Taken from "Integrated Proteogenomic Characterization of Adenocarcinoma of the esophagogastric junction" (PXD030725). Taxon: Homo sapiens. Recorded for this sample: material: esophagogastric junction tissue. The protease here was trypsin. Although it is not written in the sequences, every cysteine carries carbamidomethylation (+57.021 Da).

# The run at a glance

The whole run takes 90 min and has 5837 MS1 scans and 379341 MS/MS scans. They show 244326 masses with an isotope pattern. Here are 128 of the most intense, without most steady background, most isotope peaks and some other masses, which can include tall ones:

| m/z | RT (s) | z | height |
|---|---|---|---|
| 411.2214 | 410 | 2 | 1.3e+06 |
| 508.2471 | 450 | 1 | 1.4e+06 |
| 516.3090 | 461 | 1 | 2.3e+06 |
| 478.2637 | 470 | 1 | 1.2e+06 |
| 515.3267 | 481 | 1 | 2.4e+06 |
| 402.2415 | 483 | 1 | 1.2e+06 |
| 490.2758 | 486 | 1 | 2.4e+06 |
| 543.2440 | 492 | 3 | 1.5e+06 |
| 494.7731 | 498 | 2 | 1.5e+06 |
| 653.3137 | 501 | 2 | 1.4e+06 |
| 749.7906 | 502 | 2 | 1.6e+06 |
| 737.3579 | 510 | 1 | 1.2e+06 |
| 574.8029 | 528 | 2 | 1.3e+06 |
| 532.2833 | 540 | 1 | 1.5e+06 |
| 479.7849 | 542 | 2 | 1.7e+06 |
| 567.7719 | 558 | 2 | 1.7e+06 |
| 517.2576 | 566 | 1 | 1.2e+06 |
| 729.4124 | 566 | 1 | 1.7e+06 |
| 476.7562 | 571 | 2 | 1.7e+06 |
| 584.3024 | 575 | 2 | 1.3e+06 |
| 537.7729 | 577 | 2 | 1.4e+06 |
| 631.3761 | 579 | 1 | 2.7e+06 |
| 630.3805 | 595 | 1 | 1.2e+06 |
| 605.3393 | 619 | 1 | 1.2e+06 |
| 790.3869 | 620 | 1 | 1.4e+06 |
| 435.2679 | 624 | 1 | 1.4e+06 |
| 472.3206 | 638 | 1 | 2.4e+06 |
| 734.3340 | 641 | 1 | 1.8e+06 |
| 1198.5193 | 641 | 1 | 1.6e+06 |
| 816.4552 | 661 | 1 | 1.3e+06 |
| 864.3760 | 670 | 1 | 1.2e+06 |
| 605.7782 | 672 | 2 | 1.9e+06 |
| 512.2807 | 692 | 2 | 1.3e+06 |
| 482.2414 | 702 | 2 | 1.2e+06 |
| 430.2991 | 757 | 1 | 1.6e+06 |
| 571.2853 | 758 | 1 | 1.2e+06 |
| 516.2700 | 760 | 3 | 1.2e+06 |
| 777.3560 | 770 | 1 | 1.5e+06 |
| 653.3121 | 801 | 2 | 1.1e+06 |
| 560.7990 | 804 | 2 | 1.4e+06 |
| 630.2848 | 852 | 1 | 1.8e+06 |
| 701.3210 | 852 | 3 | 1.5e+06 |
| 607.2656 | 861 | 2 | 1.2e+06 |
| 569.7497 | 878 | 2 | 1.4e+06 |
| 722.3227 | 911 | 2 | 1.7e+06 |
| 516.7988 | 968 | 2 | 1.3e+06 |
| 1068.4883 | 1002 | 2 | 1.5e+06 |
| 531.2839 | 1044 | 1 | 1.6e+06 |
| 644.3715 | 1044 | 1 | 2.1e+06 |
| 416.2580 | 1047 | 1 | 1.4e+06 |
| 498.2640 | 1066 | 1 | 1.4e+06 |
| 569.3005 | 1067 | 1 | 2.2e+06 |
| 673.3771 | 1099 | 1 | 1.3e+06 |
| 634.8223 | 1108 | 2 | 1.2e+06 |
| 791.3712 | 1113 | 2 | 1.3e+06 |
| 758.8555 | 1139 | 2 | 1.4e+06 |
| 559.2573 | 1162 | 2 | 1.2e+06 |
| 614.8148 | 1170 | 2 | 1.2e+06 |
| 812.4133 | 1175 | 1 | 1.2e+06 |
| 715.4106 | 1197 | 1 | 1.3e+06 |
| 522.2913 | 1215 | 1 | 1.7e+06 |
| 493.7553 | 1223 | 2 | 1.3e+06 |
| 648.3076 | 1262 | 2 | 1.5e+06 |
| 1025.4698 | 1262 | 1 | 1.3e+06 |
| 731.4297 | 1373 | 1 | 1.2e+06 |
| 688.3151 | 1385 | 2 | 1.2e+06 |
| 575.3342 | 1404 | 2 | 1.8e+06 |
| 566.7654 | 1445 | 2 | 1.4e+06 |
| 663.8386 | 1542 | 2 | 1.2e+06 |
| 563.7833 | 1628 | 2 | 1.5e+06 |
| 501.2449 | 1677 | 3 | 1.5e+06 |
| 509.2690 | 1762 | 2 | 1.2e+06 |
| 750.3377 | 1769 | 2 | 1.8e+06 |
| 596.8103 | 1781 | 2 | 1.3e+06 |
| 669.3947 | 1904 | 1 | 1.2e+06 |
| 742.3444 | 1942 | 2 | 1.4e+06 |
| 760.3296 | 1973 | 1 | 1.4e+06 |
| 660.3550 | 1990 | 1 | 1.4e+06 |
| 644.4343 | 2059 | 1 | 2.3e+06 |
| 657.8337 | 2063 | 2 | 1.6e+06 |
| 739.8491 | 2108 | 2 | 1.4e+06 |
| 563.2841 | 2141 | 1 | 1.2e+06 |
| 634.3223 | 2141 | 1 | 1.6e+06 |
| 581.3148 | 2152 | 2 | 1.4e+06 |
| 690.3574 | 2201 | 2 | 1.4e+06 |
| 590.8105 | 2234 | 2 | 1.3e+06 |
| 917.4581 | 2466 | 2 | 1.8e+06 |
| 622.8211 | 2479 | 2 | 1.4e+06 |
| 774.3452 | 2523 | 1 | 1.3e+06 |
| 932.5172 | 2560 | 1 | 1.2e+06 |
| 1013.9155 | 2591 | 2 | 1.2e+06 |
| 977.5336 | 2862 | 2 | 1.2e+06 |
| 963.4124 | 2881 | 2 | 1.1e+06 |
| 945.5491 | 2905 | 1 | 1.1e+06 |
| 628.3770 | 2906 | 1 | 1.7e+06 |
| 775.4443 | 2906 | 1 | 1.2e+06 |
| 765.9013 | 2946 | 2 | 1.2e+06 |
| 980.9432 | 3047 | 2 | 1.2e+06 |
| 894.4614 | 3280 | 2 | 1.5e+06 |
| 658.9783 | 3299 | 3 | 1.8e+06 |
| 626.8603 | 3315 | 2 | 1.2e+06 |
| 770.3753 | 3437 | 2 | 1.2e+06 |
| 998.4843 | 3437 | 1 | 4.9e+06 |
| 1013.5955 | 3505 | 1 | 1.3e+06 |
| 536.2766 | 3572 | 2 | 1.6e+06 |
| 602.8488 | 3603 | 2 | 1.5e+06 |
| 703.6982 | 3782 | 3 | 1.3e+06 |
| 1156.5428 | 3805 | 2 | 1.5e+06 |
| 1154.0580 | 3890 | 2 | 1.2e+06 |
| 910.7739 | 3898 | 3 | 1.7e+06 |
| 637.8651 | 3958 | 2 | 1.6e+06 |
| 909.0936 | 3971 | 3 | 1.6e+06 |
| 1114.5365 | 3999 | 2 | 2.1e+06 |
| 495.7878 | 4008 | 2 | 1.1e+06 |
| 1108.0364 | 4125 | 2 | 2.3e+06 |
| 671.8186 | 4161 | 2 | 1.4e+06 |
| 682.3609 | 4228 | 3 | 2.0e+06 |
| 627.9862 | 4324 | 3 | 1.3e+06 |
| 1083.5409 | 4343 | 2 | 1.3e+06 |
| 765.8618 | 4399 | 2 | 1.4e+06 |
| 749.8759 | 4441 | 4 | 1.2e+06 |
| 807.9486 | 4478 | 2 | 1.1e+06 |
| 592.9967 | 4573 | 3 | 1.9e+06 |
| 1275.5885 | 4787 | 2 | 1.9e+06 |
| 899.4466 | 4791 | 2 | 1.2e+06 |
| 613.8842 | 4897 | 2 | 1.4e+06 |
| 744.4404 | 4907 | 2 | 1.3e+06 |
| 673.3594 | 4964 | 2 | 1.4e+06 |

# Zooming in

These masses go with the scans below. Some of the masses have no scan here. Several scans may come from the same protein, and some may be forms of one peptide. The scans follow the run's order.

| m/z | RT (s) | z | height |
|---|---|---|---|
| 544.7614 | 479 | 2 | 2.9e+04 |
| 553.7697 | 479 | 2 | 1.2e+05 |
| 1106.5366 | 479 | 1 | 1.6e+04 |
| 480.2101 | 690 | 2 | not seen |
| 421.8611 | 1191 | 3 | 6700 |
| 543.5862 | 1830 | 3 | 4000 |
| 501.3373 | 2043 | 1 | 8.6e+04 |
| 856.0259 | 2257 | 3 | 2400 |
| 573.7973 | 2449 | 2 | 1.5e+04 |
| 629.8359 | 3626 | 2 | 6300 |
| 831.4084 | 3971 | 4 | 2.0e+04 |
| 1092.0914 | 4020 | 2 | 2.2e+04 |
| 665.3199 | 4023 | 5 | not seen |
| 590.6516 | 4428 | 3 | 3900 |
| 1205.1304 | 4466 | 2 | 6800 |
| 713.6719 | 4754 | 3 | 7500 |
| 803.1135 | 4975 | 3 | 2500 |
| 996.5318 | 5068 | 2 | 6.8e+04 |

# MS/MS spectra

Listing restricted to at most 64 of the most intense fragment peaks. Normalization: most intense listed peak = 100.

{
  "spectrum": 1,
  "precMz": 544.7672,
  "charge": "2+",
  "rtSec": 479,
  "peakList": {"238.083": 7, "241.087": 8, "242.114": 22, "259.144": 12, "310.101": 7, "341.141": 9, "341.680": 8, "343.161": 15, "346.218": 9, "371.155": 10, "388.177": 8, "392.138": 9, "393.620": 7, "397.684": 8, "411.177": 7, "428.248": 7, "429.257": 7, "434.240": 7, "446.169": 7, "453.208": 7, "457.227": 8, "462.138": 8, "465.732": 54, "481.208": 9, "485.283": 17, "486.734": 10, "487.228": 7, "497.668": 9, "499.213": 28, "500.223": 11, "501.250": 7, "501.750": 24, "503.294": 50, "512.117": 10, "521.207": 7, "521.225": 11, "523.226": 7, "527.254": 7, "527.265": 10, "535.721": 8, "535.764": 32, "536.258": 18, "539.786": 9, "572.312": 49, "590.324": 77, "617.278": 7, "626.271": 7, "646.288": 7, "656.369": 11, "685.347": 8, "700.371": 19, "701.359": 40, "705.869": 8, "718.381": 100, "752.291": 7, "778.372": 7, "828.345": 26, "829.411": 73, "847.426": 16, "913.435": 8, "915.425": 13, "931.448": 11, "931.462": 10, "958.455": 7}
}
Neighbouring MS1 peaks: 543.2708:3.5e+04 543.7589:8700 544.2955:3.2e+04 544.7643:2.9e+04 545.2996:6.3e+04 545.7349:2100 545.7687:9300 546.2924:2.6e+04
Explained peaks:
ion	m/z
b3	242.114
a4	343.161
b4	371.155
y9 2+	465.732
b5-H2O	481.208
y5-H2O	485.283
b5	499.213
y10 2+	501.250
y5	503.294
parent-H2O 2+	535.764
parent-NH3 2+	536.258
y6-H2O	572.312
y6	590.324
y7-H2O	700.371
y7-NH3	701.359
y7	718.381
y8-H2O	829.411
y8	847.426
y9-NH3	913.435
ID: SAT(-18.01)EQSGTGIR
Estimated probability: 70%
Other possibilities: SATE(-18.01)QSGTGIR - 10%; S(-18.01)ATEQSGTGIR - 10%

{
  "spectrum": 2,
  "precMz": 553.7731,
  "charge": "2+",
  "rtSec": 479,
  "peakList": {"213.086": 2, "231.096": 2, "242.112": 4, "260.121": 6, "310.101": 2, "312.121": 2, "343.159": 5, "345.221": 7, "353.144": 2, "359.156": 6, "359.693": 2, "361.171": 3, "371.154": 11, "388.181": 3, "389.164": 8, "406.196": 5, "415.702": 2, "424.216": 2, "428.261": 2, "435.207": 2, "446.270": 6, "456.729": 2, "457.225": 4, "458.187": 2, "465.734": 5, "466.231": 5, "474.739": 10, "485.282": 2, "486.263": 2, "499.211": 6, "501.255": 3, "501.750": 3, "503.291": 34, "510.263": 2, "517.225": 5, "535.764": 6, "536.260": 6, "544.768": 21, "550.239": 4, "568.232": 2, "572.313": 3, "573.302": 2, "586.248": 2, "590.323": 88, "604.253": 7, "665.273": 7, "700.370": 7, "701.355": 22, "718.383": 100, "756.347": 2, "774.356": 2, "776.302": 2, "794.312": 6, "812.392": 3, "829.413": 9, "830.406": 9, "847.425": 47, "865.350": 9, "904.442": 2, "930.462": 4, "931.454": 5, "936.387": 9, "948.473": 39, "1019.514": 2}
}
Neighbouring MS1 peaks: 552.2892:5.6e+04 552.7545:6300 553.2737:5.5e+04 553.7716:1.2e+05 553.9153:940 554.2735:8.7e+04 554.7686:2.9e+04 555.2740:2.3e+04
Explained peaks:
ion	m/z
internal TE-H2O	213.086
internal TE	231.096
b3-H2O	242.112
b3	260.121
y3	345.221
internal TEQ	359.156
y7 2+	359.693
a4	361.171
b4-H2O	371.154
b4	389.164
y8-NH3 2+	415.702
y8 2+	424.216
y4-H2O	428.261
y4	446.270
y9-H2O 2+	465.734
y9-NH3 2+	466.231
y9 2+	474.739
y5-H2O	485.282
y5-NH3	486.263
b5-H2O	499.211
y10-H2O 2+	501.255
y10-NH3 2+	501.750
y5	503.291
y10 2+	510.263
b5	517.225
parent-H2O 2+	544.768
y6-H2O	572.313
y6-NH3	573.302
b6-H2O	586.248
y6	590.323
b6	604.253
y7-H2O	700.370
y7-NH3	701.355
y7	718.383
y8-H2O	829.413
y8-NH3	830.406
y8	847.425
y9-H2O	930.462
y9-NH3	931.454
y9	948.473
y10	1019.514
ID: SATEQSGTGIR
Estimated probability: 99%
Other possibilities: none in contention

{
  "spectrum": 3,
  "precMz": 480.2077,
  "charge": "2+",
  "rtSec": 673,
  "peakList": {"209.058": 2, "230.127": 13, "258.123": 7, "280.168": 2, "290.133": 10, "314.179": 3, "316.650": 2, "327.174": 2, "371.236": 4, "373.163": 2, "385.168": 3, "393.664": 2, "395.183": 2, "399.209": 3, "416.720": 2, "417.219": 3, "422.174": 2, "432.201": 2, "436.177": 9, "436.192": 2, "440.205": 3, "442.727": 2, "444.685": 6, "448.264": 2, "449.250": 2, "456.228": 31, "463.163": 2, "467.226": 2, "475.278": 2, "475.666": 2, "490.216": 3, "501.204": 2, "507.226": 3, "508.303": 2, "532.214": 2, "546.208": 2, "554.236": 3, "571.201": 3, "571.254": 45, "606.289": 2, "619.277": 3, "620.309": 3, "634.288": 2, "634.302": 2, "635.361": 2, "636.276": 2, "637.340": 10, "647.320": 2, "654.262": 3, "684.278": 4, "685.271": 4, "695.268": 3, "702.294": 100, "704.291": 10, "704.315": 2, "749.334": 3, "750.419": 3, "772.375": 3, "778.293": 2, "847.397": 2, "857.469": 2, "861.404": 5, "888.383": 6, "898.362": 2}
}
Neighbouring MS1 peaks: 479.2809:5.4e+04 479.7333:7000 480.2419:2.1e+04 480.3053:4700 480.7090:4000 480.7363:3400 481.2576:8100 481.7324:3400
Explained peaks:
ion	m/z
a2	230.127
b2	258.123
y3	399.209
y7-NH3 2+	436.177
y7 2+	444.685
y4	456.228
y5-NH3	554.236
y5	571.254
y6-H2O	684.278
y6-NH3	685.271
y6	702.294
y7	888.383
ID: AWMDGSHR
Estimated probability: 99%
Other possibilities: none in contention

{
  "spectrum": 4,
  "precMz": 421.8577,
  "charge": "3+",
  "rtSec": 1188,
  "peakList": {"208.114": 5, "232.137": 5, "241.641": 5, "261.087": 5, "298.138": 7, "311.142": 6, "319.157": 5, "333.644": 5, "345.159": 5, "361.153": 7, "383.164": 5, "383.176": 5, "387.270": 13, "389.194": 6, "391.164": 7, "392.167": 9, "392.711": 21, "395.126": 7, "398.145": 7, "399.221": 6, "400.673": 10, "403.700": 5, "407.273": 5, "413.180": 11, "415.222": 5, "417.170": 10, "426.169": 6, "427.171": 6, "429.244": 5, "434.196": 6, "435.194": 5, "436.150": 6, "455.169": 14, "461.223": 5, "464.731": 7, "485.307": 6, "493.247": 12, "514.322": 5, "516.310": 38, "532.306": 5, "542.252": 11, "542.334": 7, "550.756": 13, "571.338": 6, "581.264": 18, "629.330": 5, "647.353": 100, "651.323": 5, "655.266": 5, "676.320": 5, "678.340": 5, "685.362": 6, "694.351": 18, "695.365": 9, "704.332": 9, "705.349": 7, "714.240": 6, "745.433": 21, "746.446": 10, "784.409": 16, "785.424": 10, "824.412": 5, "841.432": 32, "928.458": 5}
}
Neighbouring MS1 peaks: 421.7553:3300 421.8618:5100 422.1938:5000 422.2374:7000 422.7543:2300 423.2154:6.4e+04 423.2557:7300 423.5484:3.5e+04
Explained peaks:
ion	m/z
b2-H2O	261.087
y3	387.270
y6 2+	392.711
internal HME	398.145
internal GHME	455.169
y8 2+	464.731
y9 2+	493.247
y4	516.310
y10-NH3 2+	542.252
y10 2+	550.756
y5	647.353
y6	784.409
y7-NH3	824.412
y7	841.432
y8	928.458
ID: YDGSGHMEVLR
Estimated probability: 99%
Other possibilities: none in contention

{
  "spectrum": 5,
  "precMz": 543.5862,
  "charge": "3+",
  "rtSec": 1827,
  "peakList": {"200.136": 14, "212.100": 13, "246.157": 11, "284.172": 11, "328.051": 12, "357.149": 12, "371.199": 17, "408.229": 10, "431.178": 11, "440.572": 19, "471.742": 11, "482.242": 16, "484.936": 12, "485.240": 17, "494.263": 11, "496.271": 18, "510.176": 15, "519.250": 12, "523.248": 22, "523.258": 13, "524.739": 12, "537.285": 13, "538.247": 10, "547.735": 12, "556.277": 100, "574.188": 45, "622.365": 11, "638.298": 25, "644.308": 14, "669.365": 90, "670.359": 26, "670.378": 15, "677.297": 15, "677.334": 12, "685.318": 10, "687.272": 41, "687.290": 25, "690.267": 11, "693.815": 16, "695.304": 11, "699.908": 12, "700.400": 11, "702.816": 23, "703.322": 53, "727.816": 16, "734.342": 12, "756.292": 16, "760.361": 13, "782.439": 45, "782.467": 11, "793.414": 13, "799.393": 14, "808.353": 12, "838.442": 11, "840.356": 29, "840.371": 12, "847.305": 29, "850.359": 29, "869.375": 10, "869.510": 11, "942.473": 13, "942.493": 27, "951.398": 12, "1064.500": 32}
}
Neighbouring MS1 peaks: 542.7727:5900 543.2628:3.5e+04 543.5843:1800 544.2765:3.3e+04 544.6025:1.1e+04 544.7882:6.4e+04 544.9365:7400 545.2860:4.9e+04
Explained peaks:
ion	m/z
b3	212.100
y2	284.172
y3	371.199
y8 2+	471.742
y4	485.240
y5	556.277
b6	574.188
y6	669.365
b7	687.272
y7	782.439
b8	847.305
y8	942.473
ID: PGGCSDICLLANSHK
Estimated probability: 99%
Other possibilities: none in contention

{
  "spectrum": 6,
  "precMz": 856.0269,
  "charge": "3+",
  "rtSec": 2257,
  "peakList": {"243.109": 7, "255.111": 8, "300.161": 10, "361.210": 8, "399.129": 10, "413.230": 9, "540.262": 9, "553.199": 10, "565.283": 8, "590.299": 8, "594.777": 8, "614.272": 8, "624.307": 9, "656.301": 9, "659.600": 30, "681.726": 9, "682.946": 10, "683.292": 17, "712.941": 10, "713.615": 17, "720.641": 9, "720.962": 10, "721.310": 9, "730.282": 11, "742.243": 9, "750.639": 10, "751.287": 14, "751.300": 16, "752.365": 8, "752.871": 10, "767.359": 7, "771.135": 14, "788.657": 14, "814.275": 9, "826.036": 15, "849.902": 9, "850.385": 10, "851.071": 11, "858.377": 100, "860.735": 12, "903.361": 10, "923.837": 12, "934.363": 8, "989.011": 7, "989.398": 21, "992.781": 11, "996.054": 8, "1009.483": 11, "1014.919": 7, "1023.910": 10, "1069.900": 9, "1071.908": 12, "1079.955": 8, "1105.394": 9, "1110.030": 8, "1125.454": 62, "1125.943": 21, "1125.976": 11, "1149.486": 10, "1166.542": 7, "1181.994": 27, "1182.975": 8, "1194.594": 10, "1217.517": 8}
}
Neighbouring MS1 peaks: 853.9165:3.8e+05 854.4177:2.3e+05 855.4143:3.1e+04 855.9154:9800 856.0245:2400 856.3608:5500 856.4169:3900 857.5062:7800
Explained peaks:
ion	m/z
b7-NH3 2+	399.129
b9 2+	553.199
y5	590.299
b14 2+	751.300
b7	814.275
b17-NH3 2+	923.837
b9	1105.394
b20 2+	1125.454
b21 2+	1181.994
b22 2+	1217.517
ID: SHACENDQYGKPGGCSDICLLAN
Estimated probability: 90%
Other possibilities: none in contention

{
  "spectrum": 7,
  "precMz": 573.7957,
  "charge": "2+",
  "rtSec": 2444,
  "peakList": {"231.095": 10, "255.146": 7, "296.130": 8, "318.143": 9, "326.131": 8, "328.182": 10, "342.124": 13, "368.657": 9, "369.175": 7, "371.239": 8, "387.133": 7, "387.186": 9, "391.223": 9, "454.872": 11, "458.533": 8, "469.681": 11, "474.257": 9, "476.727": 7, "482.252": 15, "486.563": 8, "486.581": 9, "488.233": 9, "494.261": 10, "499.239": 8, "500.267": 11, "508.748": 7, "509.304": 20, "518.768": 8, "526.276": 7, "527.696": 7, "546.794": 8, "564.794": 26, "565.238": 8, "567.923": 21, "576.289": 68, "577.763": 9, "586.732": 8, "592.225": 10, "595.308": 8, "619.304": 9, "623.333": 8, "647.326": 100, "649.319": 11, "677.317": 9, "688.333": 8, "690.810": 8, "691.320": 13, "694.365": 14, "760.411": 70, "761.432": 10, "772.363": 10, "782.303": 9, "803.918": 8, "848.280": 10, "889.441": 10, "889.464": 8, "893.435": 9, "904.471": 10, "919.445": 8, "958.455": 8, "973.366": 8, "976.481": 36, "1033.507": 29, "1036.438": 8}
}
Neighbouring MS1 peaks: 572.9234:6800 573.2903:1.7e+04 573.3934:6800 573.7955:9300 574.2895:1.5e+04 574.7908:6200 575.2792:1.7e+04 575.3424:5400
Explained peaks:
ion	m/z
b4-H2O	369.175
b4	387.186
b5-H2O	482.252
b5	500.267
y10-NH3 2+	508.748
parent-H2O 2+	564.794
y5	576.289
y6	647.326
y7	760.411
y9	976.481
y10	1033.507
ID: LGSELACALGR
Estimated probability: 99%
Other possibilities: none in contention

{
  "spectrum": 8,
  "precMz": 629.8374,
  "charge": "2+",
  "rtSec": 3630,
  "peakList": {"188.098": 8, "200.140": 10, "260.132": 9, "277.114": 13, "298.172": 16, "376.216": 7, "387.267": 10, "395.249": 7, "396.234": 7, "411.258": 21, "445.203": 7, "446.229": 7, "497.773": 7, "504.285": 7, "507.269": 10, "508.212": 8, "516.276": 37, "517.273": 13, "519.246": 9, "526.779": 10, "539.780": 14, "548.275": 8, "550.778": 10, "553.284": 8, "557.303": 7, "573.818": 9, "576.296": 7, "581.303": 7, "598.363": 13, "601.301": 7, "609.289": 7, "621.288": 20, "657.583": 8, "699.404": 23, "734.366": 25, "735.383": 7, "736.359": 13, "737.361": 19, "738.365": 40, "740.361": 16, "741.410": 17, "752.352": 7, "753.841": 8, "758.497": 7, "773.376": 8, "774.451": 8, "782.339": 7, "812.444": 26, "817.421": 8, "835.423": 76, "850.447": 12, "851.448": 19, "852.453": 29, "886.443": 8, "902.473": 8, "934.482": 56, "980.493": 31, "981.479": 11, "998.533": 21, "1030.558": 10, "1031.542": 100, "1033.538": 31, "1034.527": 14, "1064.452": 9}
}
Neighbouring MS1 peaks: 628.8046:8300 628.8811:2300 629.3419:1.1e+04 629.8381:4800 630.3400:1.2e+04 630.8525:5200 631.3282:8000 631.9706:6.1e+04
Explained peaks:
ion	m/z
a2	200.140
internal IPVT	411.258
y9-H2O 2+	507.269
y4	508.212
y9 2+	516.276
y5	621.288
y6	734.366
y7-H2O	817.421
y7	835.423
y8	934.482
b9-NH3	980.493
y9	1031.542
ID: NIPVTLIDMDK
Estimated probability: 99%
Other possibilities: none in contention

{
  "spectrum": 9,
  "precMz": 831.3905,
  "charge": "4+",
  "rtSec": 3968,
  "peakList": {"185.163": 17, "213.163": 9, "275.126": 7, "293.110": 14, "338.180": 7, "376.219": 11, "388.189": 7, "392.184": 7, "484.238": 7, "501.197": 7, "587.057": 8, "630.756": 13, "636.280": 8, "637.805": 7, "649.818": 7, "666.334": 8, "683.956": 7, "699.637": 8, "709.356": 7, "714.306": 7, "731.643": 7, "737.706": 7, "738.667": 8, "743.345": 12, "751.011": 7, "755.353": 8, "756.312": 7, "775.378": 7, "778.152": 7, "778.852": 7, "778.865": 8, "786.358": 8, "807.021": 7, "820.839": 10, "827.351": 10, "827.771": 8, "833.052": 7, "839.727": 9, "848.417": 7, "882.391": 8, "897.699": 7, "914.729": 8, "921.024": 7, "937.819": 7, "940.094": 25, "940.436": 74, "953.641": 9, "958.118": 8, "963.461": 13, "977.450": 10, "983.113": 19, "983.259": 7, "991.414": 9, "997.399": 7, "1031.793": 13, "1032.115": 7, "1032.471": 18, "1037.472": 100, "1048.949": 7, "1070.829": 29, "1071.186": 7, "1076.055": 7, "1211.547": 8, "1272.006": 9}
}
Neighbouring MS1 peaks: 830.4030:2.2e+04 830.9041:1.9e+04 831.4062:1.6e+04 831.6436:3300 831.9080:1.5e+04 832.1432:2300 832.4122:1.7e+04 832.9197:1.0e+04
Explained peaks:
ion	m/z
a2	185.163
b2	213.163
y2	338.180
b3	376.219
y9-NH3 2+	637.805
y11 2+	743.345
y23 3+	940.094
y23 3+ M+1	940.436
y24 3+	983.113
y25 3+	1037.472
y19 2+	1211.547
ID: IVYEGPELNHAFGLCHHGNYLFWTEYR
Estimated probability: 60%
Other possibilities: other - 40%

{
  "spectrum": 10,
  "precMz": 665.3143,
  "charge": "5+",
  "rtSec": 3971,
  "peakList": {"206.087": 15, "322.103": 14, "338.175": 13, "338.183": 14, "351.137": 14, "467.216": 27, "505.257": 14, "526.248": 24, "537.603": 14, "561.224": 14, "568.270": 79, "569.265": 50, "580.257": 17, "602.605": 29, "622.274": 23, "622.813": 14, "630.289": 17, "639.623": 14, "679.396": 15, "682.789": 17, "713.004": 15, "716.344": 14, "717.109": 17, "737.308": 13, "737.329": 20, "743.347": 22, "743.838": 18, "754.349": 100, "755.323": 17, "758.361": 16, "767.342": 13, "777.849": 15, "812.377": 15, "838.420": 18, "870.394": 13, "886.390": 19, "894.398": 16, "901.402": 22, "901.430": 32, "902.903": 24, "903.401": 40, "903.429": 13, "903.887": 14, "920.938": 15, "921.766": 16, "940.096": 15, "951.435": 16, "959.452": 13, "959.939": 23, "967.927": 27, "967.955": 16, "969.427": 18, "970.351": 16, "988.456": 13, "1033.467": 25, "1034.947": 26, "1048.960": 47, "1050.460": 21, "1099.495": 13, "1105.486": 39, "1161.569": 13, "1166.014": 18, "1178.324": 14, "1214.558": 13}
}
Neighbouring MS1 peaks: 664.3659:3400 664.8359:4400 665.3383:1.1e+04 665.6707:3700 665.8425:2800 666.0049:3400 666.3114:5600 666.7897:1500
Explained peaks:
ion	m/z
y2	338.183
y3	467.216
b4	505.257
y4	568.270
y5-NH3	737.329
y11 2+	743.347
y5	754.349
y6	901.430
y23 3+	940.096
y15-H2O 2+	967.955
y16 2+	1050.460
ID: IVYEGPELNHAFGLCHHGNYLFWTEYR
Estimated probability: 90%
Other possibilities: none in contention

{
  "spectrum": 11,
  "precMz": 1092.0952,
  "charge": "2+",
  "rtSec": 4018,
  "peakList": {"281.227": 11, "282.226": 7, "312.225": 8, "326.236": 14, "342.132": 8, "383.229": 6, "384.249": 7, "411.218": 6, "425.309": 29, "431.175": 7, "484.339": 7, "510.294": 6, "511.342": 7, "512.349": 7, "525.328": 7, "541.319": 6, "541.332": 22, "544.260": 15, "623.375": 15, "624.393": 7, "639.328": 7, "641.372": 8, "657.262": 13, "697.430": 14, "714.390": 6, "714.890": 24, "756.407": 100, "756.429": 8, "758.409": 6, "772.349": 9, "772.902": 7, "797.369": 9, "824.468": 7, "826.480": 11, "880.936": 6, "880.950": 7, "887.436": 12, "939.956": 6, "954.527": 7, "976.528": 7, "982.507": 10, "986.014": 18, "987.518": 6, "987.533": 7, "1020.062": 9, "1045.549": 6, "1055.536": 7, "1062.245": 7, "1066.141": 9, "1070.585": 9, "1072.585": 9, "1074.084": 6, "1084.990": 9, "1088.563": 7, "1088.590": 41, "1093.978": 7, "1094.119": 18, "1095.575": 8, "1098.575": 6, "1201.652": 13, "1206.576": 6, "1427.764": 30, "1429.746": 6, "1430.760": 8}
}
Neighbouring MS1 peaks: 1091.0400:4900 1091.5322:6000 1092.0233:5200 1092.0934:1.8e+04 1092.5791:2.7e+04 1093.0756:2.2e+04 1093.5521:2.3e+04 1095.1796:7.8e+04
Explained peaks:
ion	m/z
b4	425.309
internal VSED	431.175
b5	512.349
y5	541.332
b6-H2O	623.375
y6	697.430
y12 2+	714.390
b7	756.407
b9	982.507
y17 2+	986.014
y9-H2O	1070.585
y9	1088.590
b10	1095.575
y12	1427.764
ID: VLIVSEDPELPYMRPPLSK
Estimated probability: 90%
Other possibilities: none in contention

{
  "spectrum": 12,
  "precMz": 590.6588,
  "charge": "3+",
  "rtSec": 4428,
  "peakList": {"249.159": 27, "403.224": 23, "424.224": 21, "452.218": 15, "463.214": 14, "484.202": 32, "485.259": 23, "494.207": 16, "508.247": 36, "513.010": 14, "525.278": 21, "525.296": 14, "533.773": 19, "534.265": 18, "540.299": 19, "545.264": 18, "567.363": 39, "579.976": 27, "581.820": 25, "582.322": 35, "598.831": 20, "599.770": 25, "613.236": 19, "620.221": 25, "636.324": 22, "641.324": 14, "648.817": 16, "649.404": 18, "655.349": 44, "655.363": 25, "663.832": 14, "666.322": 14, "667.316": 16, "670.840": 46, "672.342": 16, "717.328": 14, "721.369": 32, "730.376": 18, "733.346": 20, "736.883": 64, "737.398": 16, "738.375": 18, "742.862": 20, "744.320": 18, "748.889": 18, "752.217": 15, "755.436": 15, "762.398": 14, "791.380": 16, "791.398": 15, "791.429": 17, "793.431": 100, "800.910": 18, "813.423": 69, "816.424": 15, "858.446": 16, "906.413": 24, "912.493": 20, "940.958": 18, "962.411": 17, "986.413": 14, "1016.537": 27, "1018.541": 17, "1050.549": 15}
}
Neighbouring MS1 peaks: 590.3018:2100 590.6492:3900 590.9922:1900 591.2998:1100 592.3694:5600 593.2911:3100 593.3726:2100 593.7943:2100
Explained peaks:
ion	m/z
y9 2+	525.278
y5	567.363
y10 2+	581.820
y10 2+ M+1	582.322
y11 2+	655.349
b11 2+	670.840
y12 2+	736.883
y13 2+	793.431
y7	813.423
y8	912.493
ID: ALLYFIHVMDHIAVK
Estimated probability: 99%
Other possibilities: none in contention

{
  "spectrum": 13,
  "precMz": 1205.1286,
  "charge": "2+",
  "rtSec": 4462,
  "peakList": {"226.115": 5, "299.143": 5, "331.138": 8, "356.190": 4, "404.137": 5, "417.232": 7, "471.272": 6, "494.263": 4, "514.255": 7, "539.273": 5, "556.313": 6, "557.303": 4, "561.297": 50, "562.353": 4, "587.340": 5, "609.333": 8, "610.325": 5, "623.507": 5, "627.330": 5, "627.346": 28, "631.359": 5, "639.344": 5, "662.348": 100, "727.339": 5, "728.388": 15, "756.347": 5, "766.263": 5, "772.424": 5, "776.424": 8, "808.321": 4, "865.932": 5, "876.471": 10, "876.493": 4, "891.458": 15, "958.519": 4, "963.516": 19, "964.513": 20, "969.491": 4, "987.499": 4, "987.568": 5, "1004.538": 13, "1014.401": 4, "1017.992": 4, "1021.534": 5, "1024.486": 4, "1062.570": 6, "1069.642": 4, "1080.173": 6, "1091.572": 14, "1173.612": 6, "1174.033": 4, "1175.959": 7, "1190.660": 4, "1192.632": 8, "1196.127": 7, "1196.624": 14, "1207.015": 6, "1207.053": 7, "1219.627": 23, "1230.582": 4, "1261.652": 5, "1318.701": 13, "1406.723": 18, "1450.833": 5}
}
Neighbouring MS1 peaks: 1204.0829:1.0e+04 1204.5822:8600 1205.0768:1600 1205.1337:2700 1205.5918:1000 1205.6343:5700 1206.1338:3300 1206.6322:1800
Explained peaks:
ion	m/z
internal QNI	356.190
b5-NH3	539.273
b5	556.313
y5	561.297
b6-H2O	609.333
b6-NH3	610.325
b6	627.346
y6	662.348
b7	728.388
y8	876.471
b8	891.458
y9	963.516
y9 M+1	964.513
b9-NH3	987.499
b9	1004.538
y10	1062.570
b10	1091.572
y11-NH3	1173.612
y11	1190.660
parent-H2O 2+	1196.127
parent-NH3 2+	1196.624
b12	1219.627
y12	1261.652
y13	1318.701
ID: SQNILATYLSGAQVSTITPTSTR
Estimated probability: 99%
Other possibilities: none in contention

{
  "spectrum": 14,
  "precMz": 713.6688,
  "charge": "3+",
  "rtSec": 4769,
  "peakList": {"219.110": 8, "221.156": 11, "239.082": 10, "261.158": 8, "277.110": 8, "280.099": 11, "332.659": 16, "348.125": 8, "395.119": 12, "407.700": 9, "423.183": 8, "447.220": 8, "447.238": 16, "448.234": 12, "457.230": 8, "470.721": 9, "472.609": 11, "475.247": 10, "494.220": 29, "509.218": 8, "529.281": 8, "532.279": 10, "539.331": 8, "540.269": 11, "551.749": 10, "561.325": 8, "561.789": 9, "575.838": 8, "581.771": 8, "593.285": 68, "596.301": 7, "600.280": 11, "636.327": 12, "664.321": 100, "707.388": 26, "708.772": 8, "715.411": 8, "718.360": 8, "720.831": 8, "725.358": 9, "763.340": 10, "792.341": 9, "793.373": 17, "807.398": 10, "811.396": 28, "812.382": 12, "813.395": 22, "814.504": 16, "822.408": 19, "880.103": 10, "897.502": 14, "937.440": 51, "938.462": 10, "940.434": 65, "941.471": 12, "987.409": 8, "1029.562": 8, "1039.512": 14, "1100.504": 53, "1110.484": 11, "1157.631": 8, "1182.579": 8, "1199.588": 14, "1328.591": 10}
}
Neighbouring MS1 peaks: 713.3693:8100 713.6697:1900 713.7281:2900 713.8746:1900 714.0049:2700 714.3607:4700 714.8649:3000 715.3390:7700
Explained peaks:
ion	m/z
b8 2+	470.721
y9 2+	600.280
b7-H2O	793.373
b7	811.396
b8	940.434
b9	1039.512
y8	1100.504
y9	1199.588
y10	1328.591
ID: EPRVEEAEVSHQRCQER
Estimated probability: 60%
Other possibilities: other - 40%

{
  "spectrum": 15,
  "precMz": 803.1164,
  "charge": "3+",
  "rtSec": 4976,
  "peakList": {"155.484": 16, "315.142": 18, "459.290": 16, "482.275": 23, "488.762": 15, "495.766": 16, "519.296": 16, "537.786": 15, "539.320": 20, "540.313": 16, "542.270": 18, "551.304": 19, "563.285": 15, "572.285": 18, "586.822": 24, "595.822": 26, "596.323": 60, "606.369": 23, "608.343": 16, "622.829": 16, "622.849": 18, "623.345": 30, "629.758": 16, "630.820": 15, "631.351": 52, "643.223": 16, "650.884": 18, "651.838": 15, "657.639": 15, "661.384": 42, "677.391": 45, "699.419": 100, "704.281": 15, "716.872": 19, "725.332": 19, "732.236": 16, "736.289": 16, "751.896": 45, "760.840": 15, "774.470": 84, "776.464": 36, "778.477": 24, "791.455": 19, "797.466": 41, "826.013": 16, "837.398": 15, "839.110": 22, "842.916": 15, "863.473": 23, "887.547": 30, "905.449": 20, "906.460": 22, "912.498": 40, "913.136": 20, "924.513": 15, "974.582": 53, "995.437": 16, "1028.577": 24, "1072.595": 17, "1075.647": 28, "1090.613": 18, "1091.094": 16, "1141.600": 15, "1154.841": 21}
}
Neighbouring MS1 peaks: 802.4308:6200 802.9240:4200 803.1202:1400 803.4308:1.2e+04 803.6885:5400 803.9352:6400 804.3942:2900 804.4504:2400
Explained peaks:
ion	m/z
y4	459.290
b9 2+	495.766
b11-H2O 2+	586.822
b11 2+	595.822
b12-NH3 2+	622.829
b12 2+	631.351
y13-H2O 2+	650.884
y6	661.384
b15-H2O 2+	751.896
y7	774.470
y8	887.547
b18 2+	924.513
y9	974.582
b10-NH3	1072.595
y10	1075.647
y21 2+	1091.094
ID: LLNDQHLGVVTAATSLITTLAQK
Estimated probability: 99%
Other possibilities: none in contention

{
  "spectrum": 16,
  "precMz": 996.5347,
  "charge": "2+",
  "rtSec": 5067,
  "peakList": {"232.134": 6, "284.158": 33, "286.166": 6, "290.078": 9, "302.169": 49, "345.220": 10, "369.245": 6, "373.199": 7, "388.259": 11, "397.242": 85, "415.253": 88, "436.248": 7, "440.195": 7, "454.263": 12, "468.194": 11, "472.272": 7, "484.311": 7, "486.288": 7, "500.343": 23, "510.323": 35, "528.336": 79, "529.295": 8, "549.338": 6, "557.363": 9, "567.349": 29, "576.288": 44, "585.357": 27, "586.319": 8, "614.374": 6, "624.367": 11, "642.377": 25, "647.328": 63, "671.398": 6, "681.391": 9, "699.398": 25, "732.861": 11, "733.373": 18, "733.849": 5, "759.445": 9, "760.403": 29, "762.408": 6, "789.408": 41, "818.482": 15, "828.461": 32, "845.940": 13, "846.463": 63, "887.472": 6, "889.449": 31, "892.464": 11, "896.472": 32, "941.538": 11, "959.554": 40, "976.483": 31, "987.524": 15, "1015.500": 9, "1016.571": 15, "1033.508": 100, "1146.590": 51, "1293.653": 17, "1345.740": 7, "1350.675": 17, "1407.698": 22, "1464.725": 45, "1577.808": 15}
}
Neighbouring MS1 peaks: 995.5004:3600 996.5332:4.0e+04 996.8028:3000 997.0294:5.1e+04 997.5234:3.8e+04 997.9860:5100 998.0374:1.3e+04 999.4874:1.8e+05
Relative to scan 7, the neutral mass is about 845.48 Da heavier. Shared peaks include that scan's y5, y6, y7, y9 and y10. Shifted by that mass: scan 7's b5 to 1345.740 (b14 here).
Explained peaks:
ion	m/z
b3-H2O	284.158
b3	302.169
y3	345.220
b4-H2O	397.242
b4	415.253
a5	500.343
b5-H2O	510.323
b5	528.336
a6	557.363
b6-H2O	567.349
y5	576.288
b6	585.357
b7-H2O	624.367
b7	642.377
y6	647.328
b8-H2O	681.391
b8	699.398
y15 2+	732.861
y7	760.403
y16 2+	789.408
b9-H2O	828.461
y17 2+	845.940
b9	846.463
y18-H2O 2+	887.472
y8	889.449
y18 2+	896.472
b10-H2O	941.538
b10	959.554
y9	976.483
parent-H2O 2+	987.524
y10-H2O	1015.500
b11	1016.571
y10	1033.508
y11	1146.590
y12	1293.653
b14	1345.740
y13	1350.675
y14	1407.698
y15	1464.725
y16	1577.808
ID: SITIIGGGFLGSELACALGR
Estimated probability: 99%
Other possibilities: none in contention

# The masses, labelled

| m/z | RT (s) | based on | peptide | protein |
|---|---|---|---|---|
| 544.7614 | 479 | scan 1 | SAT(-18.01)EQSGTGIR (site uncertain) | AIFM1 |
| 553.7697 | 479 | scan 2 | SATEQSGTGIR | AIFM1 |
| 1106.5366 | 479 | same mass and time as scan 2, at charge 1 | SATEQSGTGIR | AIFM1 |
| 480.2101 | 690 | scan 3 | AWMDGSHR | LRP1 |
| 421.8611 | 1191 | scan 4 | YDGSGHMEVLR | LRP1 |
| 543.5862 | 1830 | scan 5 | PGGCSDICLLANSHK | LRP1 |
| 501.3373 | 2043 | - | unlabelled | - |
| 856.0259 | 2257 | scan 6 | SHACENDQYGKPGGCSDICLLAN | LRP1 |
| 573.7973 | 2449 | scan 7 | LGSELACALGR | AIFM1 |
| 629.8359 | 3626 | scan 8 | NIPVTLIDMDK | GDAP2 |
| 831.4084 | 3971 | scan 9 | IVYEGPELNHAFGLCHHGNYLFWTEYR (uncertain) | LRP1, if the peptide is right |
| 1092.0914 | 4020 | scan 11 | VLIVSEDPELPYMRPPLSK | AIFM1 |
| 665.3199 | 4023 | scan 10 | IVYEGPELNHAFGLCHHGNYLFWTEYR | LRP1 |
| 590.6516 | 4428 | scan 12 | ALLYFIHVMDHIAVK | GDAP2 |
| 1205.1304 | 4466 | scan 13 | SQNILATYLSGAQVSTITPTSTR | LRP1 |
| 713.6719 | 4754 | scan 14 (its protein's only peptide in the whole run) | EPRVEEAEVSHQRCQER (uncertain) | ZNF175, if the peptide is right (rests on one peptide) |
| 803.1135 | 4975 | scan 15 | LLNDQHLGVVTAATSLITTLAQK | AP2A2 |
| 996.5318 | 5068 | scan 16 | SITIIGGGFLGSELACALGR | AIFM1 |

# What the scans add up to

- Scans 1, 2, 7, 11 and 16: 4 peptides of Apoptosis-inducing factor 1, mitochondrial (AIFM1, O95831). These scans cover residues 159-177, 302-321 and 519-529 of its 613 residues.
- Scans 3, 4, 5, 6, 10 and 13: 6 peptides of Prolow-density lipoprotein receptor-related protein 1 (LRP1, Q07954). These scans cover residues 206-228, 475-500, 682-689, 735-761 and 1463-1473 of its 4544 residues. Scan 9 may belong here too.
- Scans 8 and 12: 2 peptides of Ganglioside-induced differentiation-associated protein 2 (GDAP2, Q9NXN4). These scans cover residues 359-384 of its 497 residues.